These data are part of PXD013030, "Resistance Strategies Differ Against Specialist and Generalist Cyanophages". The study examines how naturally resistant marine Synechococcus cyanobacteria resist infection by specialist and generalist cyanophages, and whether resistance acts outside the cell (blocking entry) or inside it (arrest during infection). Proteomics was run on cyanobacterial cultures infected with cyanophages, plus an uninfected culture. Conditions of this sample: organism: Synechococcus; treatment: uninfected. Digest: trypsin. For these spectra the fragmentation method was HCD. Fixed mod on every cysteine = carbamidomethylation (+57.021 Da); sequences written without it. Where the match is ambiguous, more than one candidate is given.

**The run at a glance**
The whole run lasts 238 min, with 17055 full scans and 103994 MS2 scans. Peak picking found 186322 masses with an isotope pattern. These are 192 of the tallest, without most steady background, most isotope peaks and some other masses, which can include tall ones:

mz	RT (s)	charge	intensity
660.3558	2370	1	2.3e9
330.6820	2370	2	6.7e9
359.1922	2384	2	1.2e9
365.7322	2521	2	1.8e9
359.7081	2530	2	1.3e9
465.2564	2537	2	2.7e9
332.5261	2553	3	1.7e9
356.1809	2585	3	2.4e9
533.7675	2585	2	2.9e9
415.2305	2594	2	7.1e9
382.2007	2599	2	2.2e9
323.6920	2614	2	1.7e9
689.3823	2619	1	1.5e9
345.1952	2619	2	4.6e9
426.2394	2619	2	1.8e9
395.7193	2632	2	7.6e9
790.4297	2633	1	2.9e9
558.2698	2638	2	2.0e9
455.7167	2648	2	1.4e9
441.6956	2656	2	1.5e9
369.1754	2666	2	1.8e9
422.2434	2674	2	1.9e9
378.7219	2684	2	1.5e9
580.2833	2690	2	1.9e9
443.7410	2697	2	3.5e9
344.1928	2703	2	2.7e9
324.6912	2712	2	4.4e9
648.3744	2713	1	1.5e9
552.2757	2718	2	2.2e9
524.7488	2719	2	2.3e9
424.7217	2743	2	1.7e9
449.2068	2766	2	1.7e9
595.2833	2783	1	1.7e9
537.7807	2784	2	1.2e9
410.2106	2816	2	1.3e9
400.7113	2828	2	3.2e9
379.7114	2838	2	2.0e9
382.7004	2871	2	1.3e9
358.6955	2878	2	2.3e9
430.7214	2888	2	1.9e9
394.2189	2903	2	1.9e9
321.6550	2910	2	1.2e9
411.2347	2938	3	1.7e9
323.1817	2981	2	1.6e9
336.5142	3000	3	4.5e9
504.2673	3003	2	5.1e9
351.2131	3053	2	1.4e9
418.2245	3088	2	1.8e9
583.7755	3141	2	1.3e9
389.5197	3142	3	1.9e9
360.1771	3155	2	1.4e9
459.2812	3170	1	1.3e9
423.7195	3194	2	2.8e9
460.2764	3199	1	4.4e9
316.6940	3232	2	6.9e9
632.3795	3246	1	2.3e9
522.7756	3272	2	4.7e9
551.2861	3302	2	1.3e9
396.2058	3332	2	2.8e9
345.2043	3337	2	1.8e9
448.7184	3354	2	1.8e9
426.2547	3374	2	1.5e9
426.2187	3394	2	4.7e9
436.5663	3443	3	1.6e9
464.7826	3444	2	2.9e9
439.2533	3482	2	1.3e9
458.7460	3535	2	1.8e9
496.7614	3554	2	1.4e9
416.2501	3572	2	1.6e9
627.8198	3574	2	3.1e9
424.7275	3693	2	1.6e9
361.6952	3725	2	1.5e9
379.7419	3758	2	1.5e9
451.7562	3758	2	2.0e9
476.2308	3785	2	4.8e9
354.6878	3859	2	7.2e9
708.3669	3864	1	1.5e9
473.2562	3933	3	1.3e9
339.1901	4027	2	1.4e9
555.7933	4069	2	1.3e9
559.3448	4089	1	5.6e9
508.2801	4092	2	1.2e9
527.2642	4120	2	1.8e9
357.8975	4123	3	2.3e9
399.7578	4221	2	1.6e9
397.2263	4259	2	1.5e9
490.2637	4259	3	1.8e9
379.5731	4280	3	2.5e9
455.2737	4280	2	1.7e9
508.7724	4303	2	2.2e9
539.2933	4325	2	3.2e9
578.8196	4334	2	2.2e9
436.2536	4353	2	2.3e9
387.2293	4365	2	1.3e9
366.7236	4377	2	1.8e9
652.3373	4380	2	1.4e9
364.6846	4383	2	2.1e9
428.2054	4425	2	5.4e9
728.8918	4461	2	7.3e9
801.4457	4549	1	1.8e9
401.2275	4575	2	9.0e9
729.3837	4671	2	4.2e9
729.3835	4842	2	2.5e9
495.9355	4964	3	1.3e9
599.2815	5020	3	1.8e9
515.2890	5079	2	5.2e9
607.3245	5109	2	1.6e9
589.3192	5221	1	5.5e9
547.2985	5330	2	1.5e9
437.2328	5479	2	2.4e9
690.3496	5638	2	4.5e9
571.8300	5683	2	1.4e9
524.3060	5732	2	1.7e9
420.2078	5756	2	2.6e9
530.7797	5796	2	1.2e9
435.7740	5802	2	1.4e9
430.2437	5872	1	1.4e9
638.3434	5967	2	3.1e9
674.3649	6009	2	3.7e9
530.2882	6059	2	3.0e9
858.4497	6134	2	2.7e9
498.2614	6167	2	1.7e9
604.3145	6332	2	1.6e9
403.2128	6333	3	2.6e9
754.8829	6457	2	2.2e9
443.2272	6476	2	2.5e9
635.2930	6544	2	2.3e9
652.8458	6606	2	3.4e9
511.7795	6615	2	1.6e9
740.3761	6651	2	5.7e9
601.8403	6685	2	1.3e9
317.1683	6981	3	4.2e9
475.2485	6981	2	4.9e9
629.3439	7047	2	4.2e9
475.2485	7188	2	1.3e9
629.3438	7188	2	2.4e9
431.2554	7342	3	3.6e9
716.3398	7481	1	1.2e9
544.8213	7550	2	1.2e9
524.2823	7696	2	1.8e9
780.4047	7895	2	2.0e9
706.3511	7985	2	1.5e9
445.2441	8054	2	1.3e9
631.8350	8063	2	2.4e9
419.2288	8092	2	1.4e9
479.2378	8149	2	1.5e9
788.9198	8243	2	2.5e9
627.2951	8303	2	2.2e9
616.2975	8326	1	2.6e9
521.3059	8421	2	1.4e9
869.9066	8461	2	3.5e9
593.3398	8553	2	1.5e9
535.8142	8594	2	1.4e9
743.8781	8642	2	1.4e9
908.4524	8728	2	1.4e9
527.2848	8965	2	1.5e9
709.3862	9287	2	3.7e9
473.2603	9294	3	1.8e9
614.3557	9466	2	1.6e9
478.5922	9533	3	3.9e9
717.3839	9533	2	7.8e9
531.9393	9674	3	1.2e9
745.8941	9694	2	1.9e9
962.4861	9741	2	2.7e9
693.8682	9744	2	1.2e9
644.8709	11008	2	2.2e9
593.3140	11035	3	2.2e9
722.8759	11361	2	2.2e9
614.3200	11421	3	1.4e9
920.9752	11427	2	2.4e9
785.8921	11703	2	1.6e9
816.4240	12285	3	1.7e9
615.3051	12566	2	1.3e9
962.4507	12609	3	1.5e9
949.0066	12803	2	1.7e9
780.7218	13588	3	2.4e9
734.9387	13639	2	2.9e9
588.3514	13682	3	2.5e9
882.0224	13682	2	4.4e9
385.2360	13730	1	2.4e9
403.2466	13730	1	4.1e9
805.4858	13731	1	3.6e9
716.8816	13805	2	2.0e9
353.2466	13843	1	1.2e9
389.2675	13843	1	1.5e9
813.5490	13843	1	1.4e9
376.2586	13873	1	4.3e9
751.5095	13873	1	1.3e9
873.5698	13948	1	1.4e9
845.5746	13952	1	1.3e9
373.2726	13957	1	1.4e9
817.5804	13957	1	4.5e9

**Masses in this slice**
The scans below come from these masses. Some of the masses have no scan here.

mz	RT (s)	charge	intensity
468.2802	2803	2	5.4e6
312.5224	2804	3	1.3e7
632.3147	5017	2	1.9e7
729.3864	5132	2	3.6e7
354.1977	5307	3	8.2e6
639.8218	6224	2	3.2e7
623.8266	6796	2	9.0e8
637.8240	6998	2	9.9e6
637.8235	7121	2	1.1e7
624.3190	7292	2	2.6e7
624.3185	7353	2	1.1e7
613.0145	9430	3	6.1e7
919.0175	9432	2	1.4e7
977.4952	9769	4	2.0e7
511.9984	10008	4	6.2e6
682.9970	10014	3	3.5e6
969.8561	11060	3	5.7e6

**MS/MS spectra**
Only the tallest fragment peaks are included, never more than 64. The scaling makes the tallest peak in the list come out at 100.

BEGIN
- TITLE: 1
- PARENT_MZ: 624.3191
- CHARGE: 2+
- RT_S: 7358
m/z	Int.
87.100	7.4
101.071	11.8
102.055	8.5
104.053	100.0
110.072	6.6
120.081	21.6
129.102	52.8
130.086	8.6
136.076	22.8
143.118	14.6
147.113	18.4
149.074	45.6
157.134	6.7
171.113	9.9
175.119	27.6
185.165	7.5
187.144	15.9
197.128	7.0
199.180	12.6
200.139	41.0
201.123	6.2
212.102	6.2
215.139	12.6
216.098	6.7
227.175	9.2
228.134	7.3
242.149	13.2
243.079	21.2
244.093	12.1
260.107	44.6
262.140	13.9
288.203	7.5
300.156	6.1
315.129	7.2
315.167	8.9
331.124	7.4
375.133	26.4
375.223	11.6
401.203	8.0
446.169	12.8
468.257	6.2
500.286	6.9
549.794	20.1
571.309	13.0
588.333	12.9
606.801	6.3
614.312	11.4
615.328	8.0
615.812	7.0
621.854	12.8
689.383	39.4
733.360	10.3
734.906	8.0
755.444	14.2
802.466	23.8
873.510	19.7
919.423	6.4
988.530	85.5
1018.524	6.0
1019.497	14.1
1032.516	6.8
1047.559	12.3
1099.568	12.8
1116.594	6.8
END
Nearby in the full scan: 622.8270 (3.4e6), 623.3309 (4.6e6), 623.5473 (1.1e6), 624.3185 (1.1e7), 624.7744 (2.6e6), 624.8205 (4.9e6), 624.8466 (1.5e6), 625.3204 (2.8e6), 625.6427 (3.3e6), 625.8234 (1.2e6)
Peaks accounted for: 101.07: Q immonium | 104.05: M immonium | 129.10: y1-H2O+ | 130.09: y1-NH3+ | 147.11: y1+ | 187.14: int. IT-CO | 197.13: int. IT-H2O | 215.14: int. IT | 216.10: int. TN | 243.08: b2-NH3+ | 244.09: int. QD | 260.11: b2+ | 262.14: y2+ | 300.16: int. DAI | 315.13: int. QDA | 315.17: int. TNV | 375.13: b3+ | 375.22: y3+ | 401.20: int. DAIT | 446.17: b4+ | 549.79: y10-H2O++ | 571.31: y5-NH3+ | 588.33: y5+ | 615.81: precursor-NH3++ | 689.38: y6+ | 802.47: y7+ | 873.51: y8+ | 988.53: y9+ | 1099.57: y10-NH3+ | 1116.59: y10+
Sequence: MQDAITNVIN[Deamidated]K, confident

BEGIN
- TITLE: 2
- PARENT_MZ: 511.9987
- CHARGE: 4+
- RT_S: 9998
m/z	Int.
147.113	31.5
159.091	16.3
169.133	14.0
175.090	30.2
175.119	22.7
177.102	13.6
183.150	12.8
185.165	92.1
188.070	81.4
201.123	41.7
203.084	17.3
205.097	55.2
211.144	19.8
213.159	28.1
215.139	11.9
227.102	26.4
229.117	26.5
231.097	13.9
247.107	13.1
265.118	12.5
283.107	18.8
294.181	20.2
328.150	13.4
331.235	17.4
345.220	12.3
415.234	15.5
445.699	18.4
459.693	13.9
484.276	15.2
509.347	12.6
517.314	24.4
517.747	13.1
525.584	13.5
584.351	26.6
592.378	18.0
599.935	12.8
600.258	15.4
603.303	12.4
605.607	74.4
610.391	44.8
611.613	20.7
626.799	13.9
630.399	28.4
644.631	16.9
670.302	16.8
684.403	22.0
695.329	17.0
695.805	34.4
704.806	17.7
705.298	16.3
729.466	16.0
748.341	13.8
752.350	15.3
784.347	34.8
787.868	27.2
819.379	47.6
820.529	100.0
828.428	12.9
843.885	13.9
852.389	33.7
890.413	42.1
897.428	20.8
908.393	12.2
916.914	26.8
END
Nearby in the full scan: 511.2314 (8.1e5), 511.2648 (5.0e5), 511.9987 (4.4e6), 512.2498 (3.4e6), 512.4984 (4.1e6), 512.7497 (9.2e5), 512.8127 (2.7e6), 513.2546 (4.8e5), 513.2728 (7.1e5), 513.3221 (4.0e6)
Peaks accounted for: 147.11: y1+ | 185.17: a2+ | 213.16: b2+ | 294.18: y2+ | 517.75: y8++ | 525.58: y13+++ | 611.61: y15+++ | 626.80: y10++ | 644.63: y16+++ | 670.30: y5+ | 695.33: y11++ | 752.35: y12++ | 784.35: y6+ | 787.87: y13++ | 843.89: y14-NH3++ | 852.39: y14++ | 897.43: y7+ | 908.39: y15-NH3++ | 916.91: y15++
Sequence: IVEEANHAFHLNMNMFK, confident

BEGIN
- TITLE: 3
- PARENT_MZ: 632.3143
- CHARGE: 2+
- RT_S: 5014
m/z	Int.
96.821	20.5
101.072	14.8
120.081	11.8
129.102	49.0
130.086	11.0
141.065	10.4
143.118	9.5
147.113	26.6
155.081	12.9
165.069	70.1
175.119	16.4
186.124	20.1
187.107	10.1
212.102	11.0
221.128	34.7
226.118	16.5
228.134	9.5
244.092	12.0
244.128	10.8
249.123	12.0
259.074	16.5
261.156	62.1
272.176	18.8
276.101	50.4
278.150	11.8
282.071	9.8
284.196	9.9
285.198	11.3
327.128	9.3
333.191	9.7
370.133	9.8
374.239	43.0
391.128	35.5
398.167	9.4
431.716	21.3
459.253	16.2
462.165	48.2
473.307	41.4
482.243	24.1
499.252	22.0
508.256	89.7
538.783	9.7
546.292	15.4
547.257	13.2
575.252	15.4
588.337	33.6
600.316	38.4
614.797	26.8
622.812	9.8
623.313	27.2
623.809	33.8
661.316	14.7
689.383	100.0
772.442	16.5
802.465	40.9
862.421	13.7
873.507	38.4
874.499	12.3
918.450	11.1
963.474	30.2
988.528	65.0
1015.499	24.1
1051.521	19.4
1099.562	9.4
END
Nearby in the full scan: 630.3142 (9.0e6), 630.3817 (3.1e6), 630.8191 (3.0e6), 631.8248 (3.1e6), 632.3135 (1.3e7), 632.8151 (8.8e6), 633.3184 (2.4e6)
Compared with scan 1, the neutral mass is about 15.99 Da heavier. The peaks in common include scan 1's y1+, y5+, y6+, y7+, y8+ and y9+. Moved by the same mass: scan 1's b2+ to 276.10, b3+ to 391.13, b4+ to 462.17.
Peaks accounted for: 101.07: Q immonium | 129.10: y1-H2O+ | 130.09: y1-NH3+ | 147.11: y1+ | 212.10: b2-CH4SO+ | 228.13: int. IN | 244.09: int. QD | 244.13: y2-NH3+ | 259.07: b2-NH3+ | 261.16: y2+ | 276.10: b2+ | 327.13: b3-CH4SO+ | 374.24: y3+ | 391.13: b3+ | 398.17: b4-CH4SO+ | 462.17: b4+ | 473.31: y4+ | 547.26: a5+ | 575.25: b5+ | 588.34: y5+ | 600.32: precursor-CH4SO++ | 623.31: precursor-H2O++ | 623.81: precursor-H2O++ isotope | 689.38: y6+ | 802.47: y7+ | 873.51: y8+ | 988.53: y9+ | 1099.56: y10-NH3+
Sequence: M[Oxidation]QDAITN[Deamidated]VINK, confident

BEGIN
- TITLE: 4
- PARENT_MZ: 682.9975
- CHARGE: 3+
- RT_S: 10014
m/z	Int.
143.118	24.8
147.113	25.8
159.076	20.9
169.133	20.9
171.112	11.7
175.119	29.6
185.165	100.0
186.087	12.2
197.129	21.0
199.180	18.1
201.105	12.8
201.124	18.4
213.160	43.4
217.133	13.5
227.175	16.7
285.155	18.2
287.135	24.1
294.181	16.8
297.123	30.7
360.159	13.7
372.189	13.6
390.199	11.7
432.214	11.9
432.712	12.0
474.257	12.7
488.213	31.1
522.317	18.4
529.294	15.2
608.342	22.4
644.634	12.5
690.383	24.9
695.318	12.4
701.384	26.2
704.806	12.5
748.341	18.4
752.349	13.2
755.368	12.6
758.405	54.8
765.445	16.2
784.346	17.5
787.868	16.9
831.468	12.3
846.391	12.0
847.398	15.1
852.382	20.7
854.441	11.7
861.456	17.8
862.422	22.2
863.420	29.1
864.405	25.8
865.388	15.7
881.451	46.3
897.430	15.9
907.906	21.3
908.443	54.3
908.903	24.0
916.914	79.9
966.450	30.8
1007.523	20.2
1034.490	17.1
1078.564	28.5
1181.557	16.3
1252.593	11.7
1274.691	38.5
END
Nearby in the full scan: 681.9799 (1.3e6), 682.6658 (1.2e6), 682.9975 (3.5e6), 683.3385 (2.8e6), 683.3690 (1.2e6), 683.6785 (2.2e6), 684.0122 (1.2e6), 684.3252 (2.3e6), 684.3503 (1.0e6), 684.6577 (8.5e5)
Peaks accounted for: 147.11: y1+ | 185.17: a2+ | 213.16: b2+ | 294.18: y2+ | 432.71: b8++ | 644.63: y16+++ | 752.35: y12++ | 784.35: y6+ | 787.87: y13++ | 847.40: b8-NH3+ | 852.38: y14++ | 897.43: y7+ | 907.91: y15-H2O++ | 916.91: y15++ | 966.45: y16++ | 1034.49: y8+ | 1181.56: y9+ | 1252.59: y10+
Sequence: IVEEANHAFHLNMNMFK selected as M+2, confident

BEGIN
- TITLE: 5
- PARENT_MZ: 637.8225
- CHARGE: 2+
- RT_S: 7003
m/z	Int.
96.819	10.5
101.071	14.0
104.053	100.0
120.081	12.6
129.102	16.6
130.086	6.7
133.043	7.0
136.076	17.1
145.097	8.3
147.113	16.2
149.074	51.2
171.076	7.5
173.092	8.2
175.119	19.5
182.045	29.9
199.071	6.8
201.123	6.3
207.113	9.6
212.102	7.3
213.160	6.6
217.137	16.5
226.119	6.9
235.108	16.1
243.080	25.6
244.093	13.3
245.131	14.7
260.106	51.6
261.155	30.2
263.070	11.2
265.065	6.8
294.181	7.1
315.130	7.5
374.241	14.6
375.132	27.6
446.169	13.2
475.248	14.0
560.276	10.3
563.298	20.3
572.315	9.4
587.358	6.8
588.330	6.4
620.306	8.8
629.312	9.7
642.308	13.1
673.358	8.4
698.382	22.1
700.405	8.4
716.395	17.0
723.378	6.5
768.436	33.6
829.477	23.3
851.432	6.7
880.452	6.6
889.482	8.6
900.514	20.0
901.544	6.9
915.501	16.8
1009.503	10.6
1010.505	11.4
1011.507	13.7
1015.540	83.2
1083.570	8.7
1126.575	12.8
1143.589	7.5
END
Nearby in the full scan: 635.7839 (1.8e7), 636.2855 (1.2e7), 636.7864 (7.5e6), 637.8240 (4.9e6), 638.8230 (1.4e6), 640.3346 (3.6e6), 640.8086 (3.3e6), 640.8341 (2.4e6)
Relative to scan 1, this peptide measures about 27.01 Da heavier. The peaks in common include scan 1's b2+, b3+, b4+ and y1+. Shifted by that mass: that scan's y6+ to 716.40, y7+ to 829.48, y8+ to 900.51, y9+ to 1015.54, y10+ to 1143.59.
Peaks accounted for: 101.07: Q immonium | 104.05: M immonium | 129.10: y1-H2O+ | 130.09: y1-NH3+ | 147.11: y1+ | 213.16: int. VI | 243.08: b2-NH3+ | 244.09: int. QD | 260.11: b2+ | 261.16: y2+ | 294.18: y5++ | 315.13: int. QDA | 374.24: y3+ | 375.13: b3+ | 446.17: b4+ | 563.30: y10-H2O++ | 587.36: y5+ | 629.31: precursor-NH3++ | 698.38: y6-H2O+ | 716.40: y6+ | 829.48: y7+ | 900.51: y8+ | 1015.54: y9+ | 1126.58: y10-NH3+ | 1143.59: y10+
Sequence: MQDAIT[Formyl]NVINK, fairly confident

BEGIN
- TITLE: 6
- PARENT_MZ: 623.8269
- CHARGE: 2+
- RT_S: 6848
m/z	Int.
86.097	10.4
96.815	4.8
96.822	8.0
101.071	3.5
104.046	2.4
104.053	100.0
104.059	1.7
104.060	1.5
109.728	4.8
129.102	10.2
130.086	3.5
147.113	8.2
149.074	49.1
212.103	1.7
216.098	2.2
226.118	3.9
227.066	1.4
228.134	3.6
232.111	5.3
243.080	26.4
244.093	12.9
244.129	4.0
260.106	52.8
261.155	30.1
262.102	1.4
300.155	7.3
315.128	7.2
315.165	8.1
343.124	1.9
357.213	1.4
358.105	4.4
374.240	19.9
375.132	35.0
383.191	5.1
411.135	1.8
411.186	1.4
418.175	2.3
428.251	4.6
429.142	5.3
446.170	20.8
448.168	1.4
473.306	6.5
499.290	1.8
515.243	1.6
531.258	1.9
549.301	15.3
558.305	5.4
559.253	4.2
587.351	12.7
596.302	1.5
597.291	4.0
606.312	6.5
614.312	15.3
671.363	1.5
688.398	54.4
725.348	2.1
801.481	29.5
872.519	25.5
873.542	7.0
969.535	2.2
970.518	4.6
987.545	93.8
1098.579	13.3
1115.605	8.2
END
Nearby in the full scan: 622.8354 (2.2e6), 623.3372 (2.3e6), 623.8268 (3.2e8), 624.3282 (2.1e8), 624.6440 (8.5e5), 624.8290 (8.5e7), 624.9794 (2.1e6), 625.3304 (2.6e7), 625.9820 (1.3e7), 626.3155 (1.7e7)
Relative to scan 1, this peptide measures about 0.98 Da lighter. The peaks in common include that scan's b2+, b3+, b4+ and y1+. Shifted by that mass: scan 1's y2+ to 261.16, y3+ to 374.24, y5+ to 587.35, y6+ to 688.40, y7+ to 801.48.
Peaks accounted for: 86.10: L/I immonium | 101.07: Q immonium | 104.05: M immonium | 129.10: y1-H2O+ | 130.09: y1-NH3+ | 147.11: y1+ | 216.10: int. TN | 228.13: int. IN | 232.11: a2+ | 243.08: b2-NH3+ | 244.09: int. QD | 244.13: y2-NH3+ | 260.11: b2+ | 261.16: y2+ | 300.16: int. DAI | 315.13: int. QDA | 315.17: int. TNV | 357.21: y3-NH3+ | 358.11: b3-NH3+ | 374.24: y3+ | 375.13: b3+ | 418.18: a4+ | 428.25: y8-NH3++ | 429.14: b4-NH3+ | 446.17: b4+ | 473.31: y4+ | 531.26: a5+ | 549.30: y10-H2O++ | 558.31: y10++ | 559.25: b5+ | 587.35: y5+ | 688.40: y6+ | 801.48: y7+ | 872.52: y8+ | 969.54: y9-H2O+ | 970.52: y9-NH3+ | 987.55: y9+ | 1098.58: y10-NH3+ | 1115.61: y10+
Sequence: MQDAITNVINK, confident

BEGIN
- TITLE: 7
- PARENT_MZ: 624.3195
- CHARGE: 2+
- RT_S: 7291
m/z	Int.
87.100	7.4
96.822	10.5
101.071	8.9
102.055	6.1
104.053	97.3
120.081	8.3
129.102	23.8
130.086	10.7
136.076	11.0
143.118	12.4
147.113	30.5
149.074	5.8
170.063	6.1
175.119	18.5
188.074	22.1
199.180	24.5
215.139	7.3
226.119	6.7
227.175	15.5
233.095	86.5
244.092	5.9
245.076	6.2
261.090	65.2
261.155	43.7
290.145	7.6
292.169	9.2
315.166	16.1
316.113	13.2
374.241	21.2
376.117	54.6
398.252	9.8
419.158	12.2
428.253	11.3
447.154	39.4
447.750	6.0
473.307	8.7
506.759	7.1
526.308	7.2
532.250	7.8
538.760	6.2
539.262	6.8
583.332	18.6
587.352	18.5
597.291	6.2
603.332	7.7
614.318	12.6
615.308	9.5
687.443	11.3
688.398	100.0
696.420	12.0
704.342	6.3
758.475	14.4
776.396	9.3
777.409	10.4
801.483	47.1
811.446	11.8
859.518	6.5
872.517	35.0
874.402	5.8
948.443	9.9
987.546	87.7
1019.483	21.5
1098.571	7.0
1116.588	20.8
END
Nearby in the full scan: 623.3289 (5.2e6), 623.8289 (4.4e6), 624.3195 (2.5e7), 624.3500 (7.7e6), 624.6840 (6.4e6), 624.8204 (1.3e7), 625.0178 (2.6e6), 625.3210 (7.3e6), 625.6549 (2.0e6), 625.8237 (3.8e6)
Relative to scan 6, this peptide measures about 0.99 Da heavier. Recurring here: scan 6's y2+, y3+, y4+, y5+, y6+, y7+, y8+ and y9+. Moved by the same mass: scan 6's b2+ to 261.09, b3+ to 376.12, b4+ to 447.15, y10+ to 1116.59.
Peaks accounted for: 104.05: M immonium | 129.10: y1-H2O+ | 130.09: y1-NH3+ | 147.11: y1+ | 215.14: int. IT | 233.10: a2+ | 245.08: int. Q[Deamidated]D | 261.09: b2+ | 261.16: y2+ | 315.17: int. TNV | 316.11: int. Q[Deamidated]DA | 374.24: y3+ | 376.12: b3+ | 419.16: a4+ | 428.25: y8-NH3++ | 447.15: b4+ | 473.31: y4+ | 587.35: y5+ | 615.31: precursor-H2O++ | 688.40: y6+ | 801.48: y7+ | 872.52: y8+ | 874.40: b8+ | 987.55: y9+ | 1098.57: y10-H2O+ | 1116.59: y10+
Sequence: MQ[Deamidated]DAITNVINK, confident

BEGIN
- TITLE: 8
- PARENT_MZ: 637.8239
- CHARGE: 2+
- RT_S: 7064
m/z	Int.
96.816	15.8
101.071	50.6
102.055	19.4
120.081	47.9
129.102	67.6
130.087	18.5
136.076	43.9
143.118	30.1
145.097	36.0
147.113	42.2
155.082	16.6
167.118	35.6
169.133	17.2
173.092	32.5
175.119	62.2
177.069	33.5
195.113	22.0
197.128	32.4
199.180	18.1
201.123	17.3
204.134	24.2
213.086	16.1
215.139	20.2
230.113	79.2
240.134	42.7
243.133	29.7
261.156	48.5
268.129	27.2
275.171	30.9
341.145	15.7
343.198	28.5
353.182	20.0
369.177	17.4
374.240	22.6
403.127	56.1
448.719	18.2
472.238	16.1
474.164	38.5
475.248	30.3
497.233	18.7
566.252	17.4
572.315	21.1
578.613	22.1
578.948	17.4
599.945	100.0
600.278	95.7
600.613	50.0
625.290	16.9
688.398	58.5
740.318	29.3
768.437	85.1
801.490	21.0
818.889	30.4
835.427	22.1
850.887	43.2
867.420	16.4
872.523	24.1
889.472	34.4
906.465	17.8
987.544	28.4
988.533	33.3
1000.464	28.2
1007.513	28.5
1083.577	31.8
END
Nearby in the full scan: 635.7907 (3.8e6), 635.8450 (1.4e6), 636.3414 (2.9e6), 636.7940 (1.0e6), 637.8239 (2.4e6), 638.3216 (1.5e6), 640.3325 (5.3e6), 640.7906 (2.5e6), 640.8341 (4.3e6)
Same precursor as scan 5. A modification may sit on another residue here, which would move the fragments between the two sites. Shared peaks include that scan's y1+, y2+ and y3+.
Peaks accounted for: 101.07: Q immonium | 129.10: y1-H2O+ | 130.09: y1-NH3+ | 147.11: y1+ | 261.16: y2+ | 374.24: y3+ | 403.13: b3+ | 474.16: b4+ | 688.40: y6+ | 801.49: y7+ | 872.52: y8+ | 987.54: y9+
Sequence: [Formyl]-MQDAITNVINK, fairly confident

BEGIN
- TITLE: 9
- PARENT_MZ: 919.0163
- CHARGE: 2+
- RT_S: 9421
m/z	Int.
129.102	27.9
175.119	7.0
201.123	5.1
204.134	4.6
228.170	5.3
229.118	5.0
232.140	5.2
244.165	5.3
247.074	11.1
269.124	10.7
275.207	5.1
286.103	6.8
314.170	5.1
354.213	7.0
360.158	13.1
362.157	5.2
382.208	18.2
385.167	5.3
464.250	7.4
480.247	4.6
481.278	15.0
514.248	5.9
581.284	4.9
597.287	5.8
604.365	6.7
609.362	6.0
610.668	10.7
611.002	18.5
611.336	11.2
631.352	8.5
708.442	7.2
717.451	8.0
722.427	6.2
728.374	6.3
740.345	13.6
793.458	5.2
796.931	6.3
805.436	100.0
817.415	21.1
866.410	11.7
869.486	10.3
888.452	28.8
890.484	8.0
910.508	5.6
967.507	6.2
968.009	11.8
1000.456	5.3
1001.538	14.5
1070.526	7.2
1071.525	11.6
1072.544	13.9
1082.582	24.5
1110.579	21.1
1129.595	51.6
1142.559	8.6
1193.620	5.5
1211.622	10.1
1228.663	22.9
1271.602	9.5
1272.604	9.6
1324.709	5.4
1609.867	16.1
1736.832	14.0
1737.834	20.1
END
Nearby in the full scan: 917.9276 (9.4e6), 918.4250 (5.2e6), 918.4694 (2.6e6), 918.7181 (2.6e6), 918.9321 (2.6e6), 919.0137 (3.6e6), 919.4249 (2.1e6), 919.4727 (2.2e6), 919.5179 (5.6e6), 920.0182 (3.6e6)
Peaks accounted for: 175.12: y1+ | 228.17: b2+ | 232.14: y2+ | 269.12: int. PGN | 382.21: int. PGNL | 481.28: int. PGNLV | 631.35: y6+ | 708.44: b7+ | 805.44: y17++ | 817.42: y8+ | 869.49: y18++ | 888.45: y9+ | 910.51: precursor-NH3++ | 1001.54: y10+ | 1129.60: y12+ | 1228.66: y13+ | 1324.71: y14-NH3+ | 1609.87: y17+
Sequence: VKPGNLVGAIAGETGLQGR, confident

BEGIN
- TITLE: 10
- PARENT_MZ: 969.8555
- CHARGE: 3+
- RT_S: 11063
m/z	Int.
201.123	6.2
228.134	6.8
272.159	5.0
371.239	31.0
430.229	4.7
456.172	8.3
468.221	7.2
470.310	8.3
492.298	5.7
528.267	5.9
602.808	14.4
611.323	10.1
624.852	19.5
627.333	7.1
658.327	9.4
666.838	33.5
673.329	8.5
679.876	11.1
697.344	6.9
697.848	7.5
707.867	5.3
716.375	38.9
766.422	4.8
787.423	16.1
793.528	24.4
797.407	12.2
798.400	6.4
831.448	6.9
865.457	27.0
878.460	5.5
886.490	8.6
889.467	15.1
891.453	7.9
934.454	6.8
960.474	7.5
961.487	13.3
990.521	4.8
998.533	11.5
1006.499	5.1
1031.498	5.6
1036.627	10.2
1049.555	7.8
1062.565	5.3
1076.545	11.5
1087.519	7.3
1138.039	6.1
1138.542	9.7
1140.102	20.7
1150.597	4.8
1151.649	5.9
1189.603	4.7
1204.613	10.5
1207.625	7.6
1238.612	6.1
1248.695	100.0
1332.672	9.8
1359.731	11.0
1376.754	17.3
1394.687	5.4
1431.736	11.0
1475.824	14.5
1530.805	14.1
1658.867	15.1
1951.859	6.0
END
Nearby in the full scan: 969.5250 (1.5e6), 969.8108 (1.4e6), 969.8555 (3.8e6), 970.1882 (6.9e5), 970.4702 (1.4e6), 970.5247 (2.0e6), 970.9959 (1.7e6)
Peaks accounted for: 228.13: int. QV | 371.24: y3+ | 456.17: int. PDGGE | 468.22: int. PNQQ | 470.31: y4+ | 492.30: b5+ | 602.81: b11++ | 624.85: y12++ | 658.33: b12-NH3++ | 666.84: b12++ | 679.88: y13-H2O++ | 707.87: b13-NH3++ | 716.38: b13++ | 793.53: y7+ | 865.46: b8+ | 878.46: b16++ | 1076.55: b10+ | 1150.60: y21-H2O++ | 1151.65: y11+ | 1204.61: b11+ | 1248.70: y12+ | 1332.67: b12+ | 1359.73: y13-NH3+ | 1376.75: y13+ | 1431.74: b13+ | 1475.82: y14+ | 1530.81: b14+ | 1658.87: b15+
Sequence: ALLGHPFEPNQQVVQPDGGEPLLVPVR selected as M+1, confident

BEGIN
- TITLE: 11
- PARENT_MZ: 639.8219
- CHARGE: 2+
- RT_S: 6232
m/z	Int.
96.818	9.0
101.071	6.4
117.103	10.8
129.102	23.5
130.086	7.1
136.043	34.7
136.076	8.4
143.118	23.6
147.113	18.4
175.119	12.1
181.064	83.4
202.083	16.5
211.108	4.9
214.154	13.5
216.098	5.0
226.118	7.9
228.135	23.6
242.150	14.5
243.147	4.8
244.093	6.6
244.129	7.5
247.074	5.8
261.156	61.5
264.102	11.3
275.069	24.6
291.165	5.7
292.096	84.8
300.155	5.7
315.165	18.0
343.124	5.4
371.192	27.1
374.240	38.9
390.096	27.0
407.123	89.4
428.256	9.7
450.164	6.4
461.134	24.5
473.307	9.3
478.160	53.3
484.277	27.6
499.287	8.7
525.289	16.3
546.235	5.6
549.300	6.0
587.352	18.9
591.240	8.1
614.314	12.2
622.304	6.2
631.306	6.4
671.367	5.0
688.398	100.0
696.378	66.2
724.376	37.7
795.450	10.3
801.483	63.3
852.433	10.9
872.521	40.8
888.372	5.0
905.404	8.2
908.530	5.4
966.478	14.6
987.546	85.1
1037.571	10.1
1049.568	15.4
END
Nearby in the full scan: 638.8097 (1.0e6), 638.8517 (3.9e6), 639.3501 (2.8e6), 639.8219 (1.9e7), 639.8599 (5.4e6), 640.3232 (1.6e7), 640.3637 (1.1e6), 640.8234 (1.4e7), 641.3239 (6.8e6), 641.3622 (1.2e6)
Against scan 6, this peptide measures about 31.99 Da heavier. The peaks in common include that scan's y2+, y3+, y4+, y5+, y6+, y7+, y8+ and y9+. Shifted by that mass: that scan's b2+ to 292.10, b3+ to 407.12, b4+ to 478.16, b5+ to 591.24.
Peaks accounted for: 101.07: Q immonium | 129.10: y1-H2O+ | 130.09: y1-NH3+ | 136.04: a1+ | 147.11: y1+ | 216.10: int. TN | 228.14: int. IN | 243.15: y2-H2O+ | 244.09: int. QD | 244.13: y2-NH3+ | 261.16: y2+ | 264.10: a2+ | 275.07: b2-NH3+ | 292.10: b2+ | 300.16: int. DAI | 315.17: int. TNV | 374.24: y3+ | 390.10: b3-NH3+ | 407.12: b3+ | 450.16: a4+ | 461.13: b4-NH3+ | 473.31: y4+ | 478.16: b4+ | 549.30: y10-H2O++ | 587.35: y5+ | 591.24: b5+ | 631.31: precursor-NH3++ | 671.37: y6-NH3+ | 688.40: y6+ | 801.48: y7+ | 872.52: y8+ | 888.37: b8-NH3+ | 905.40: b8+ | 987.55: y9+
Sequence: M[Dioxidation]QDAITNVINK, fairly confident

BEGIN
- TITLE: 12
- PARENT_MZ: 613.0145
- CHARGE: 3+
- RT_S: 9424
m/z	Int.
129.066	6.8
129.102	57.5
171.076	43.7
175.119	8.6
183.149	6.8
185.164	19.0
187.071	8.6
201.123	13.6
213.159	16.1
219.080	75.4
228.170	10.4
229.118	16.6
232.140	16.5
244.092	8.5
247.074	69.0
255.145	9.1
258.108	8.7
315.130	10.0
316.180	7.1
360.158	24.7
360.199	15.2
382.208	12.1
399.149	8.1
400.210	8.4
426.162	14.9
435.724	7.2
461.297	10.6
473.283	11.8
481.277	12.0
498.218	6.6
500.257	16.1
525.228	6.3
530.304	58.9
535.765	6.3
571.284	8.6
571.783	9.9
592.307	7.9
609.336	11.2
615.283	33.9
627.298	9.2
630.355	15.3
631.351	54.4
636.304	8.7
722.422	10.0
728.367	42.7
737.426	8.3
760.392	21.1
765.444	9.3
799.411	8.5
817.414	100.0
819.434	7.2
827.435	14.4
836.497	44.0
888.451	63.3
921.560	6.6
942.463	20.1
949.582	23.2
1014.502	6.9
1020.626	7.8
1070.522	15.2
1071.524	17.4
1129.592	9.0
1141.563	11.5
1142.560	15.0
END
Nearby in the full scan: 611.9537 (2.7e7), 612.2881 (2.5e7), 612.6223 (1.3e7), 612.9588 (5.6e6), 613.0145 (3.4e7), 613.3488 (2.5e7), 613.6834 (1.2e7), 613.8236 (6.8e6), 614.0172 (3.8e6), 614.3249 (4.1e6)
Same neutral mass as scan 9, at another charge and at about the same time. The peaks in common include scan 9's b2+, y1+, y2+, y6+, y8+, y9+ and y12+.
Peaks accounted for: 175.12: y1+ | 228.17: b2+ | 232.14: y2+ | 258.11: int. AGE | 316.18: y6++ | 360.20: y3+ | 382.21: int. PGNL | 400.21: y8-H2O++ | 435.72: y9-H2O++ | 473.28: y4+ | 481.28: int. PGNLV | 530.30: y5+ | 631.35: y6+ | 760.39: y7+ | 799.41: y8-H2O+ | 817.41: y8+ | 836.50: b9+ | 888.45: y9+ | 949.58: b10+ | 1020.63: b11+ | 1129.59: y12+
Sequence: VKPGNLVGAIAGETGLQGR, confident

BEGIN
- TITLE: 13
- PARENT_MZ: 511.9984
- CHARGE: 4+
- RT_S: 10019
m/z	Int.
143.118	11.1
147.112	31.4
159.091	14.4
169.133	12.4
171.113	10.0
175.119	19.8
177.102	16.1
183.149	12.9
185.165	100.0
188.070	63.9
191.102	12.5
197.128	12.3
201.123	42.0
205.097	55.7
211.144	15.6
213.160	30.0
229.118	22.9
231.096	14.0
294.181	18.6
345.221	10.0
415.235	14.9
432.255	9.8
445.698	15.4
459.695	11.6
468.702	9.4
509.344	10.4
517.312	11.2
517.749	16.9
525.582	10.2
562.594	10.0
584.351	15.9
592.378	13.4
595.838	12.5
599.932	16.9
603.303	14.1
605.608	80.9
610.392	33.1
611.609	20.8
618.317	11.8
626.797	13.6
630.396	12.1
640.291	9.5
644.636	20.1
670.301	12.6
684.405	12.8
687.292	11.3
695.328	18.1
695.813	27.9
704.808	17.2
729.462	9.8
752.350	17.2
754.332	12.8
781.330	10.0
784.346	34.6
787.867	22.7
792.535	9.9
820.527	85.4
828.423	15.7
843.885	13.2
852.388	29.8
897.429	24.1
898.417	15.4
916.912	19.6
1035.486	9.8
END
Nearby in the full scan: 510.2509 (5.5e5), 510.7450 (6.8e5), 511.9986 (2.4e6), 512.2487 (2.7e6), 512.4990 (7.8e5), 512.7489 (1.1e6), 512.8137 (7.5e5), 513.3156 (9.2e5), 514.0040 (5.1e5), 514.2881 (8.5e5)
The same precursor as scan 2 and at about the same time. Shared peaks include that scan's y11++, y12++, y13++, y13+++, y14++, y15++, y15+++ and y16+++.
Peaks accounted for: 147.11: y1+ | 185.17: a2+ | 213.16: b2+ | 294.18: y2+ | 517.75: y8++ | 525.58: y13+++ | 611.61: y15+++ | 626.80: y10++ | 644.64: y16+++ | 670.30: y5+ | 695.33: y11++ | 752.35: y12++ | 784.35: y6+ | 787.87: y13++ | 843.89: y14-NH3++ | 852.39: y14++ | 897.43: y7+ | 916.91: y15++
Sequence: IVEEANHAFHLNMNMFK, confident

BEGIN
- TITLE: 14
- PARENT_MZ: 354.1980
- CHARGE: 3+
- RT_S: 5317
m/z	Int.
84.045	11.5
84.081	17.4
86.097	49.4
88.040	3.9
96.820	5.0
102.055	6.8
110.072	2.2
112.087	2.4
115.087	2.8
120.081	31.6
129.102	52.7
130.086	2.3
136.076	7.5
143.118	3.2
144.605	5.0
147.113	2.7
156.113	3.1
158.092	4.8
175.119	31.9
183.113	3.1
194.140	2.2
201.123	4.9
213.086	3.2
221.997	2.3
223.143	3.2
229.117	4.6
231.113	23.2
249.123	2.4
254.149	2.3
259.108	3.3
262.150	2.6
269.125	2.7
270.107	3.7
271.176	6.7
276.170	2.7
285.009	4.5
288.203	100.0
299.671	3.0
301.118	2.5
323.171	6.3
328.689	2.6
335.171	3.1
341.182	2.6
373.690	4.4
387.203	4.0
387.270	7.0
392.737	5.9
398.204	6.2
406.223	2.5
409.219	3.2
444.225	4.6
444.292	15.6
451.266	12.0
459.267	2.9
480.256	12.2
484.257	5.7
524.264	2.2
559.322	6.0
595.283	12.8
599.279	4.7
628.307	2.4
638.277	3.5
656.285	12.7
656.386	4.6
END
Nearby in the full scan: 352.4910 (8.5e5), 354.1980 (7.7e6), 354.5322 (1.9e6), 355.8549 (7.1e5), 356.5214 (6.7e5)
Peaks accounted for: 84.05: E-H2O immonium | 84.08: K-NH3 immonium | 86.10: L/I immonium | 88.04: D immonium | 102.06: a1+ | 112.09: R-NH3 immonium | 120.08: F immonium | 144.61: y2++ | 158.09: y1-NH3+ | 175.12: y1+ | 194.14: y3++ | 213.09: int. PD | 249.12: a2+ | 259.11: b2-H2O+ | 270.11: int. PDG | 271.18: y2-NH3+ | 276.17: int. FK | 288.20: y2+ | 328.69: y6++ | 341.18: int. KPD | 387.20: b3-H2O+ | 387.27: y3+ | 392.74: y7++ | 398.20: int. KPDG | 444.29: y4+ | 484.26: b4-H2O+ | 559.32: y5+ | 599.28: b5-H2O+
Sequence: EFKPDGVLR, confident

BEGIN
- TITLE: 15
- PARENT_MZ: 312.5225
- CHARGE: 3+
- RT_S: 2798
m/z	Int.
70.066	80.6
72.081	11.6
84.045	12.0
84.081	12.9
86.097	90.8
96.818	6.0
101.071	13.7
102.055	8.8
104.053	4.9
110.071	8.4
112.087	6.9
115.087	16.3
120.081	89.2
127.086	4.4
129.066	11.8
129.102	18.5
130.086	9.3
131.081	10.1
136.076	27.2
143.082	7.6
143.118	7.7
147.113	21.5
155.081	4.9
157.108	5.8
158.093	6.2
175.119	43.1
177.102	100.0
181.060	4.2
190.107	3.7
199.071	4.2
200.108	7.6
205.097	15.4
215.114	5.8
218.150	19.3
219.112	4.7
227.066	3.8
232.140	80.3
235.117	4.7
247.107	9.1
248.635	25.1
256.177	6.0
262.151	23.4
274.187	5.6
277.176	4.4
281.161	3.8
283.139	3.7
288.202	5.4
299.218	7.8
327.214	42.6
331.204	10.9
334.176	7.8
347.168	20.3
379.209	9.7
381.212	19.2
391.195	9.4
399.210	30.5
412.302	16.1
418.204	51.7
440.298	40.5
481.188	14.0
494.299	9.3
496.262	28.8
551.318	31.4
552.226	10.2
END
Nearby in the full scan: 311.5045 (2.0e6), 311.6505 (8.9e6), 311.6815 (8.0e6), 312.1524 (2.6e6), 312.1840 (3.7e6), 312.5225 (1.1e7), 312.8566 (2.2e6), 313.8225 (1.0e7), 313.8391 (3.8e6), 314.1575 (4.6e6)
Peaks accounted for: 70.07: P immonium | 72.08: V immonium | 86.10: L/I immonium | 110.07: H immonium | 112.09: R-NH3 immonium | 120.08: b2-NH3++ | 157.11: y1-H2O+ | 158.09: y1-NH3+ | 175.12: y1+ | 200.11: y3++ | 235.12: int. PH | 248.64: y4++ | 256.18: b2+ | 262.15: y2+ | 299.22: a3+ | 327.21: b3+ | 399.21: y3+ | 412.30: a4+ | 440.30: b4+ | 496.26: y4+
Sequence: RVALPHSR, confident

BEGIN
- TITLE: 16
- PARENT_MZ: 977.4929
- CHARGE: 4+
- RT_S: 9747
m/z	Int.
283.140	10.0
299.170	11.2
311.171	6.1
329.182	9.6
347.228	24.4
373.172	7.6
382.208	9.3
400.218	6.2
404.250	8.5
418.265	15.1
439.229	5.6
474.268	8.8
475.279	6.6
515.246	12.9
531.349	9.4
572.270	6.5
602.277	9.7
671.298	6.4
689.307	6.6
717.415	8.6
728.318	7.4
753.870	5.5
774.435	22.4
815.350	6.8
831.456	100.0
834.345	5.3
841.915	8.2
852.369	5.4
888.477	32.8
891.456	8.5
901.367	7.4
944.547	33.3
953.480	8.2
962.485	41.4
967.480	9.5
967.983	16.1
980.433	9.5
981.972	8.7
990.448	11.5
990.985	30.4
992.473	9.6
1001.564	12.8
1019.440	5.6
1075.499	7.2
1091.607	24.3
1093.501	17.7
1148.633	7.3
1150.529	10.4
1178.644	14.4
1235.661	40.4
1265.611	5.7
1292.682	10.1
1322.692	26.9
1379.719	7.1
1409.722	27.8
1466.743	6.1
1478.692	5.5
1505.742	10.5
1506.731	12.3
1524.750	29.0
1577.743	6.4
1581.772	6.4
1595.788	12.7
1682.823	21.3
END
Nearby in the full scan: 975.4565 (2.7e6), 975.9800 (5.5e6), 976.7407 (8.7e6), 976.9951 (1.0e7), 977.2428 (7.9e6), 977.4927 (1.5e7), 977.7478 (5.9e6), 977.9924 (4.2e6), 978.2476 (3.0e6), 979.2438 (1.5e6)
Peaks accounted for: nothing assigned
Sequence: unidentified

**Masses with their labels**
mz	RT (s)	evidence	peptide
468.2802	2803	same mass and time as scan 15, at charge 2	RVALPHSR
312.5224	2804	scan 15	RVALPHSR
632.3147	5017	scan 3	M[Oxidation]QDAITN[Deamidated]VINK
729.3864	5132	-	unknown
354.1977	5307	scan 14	EFKPDGVLR
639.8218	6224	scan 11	M[Dioxidation]QDAITNVINK
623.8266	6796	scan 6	MQDAITNVINK
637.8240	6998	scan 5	MQDAIT[Formyl]NVINK
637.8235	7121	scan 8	[Formyl]-MQDAITNVINK
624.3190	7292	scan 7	MQ[Deamidated]DAITNVINK
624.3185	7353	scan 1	MQDAITNVIN[Deamidated]K
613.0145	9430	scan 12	VKPGNLVGAIAGETGLQGR
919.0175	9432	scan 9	VKPGNLVGAIAGETGLQGR
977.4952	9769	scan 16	unknown
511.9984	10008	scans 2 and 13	IVEEANHAFHLNMNMFK
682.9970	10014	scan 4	IVEEANHAFHLNMNMFK selected as M+2
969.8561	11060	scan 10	ALLGHPFEPNQQVVQPDGGEPLLVPVR selected as M+1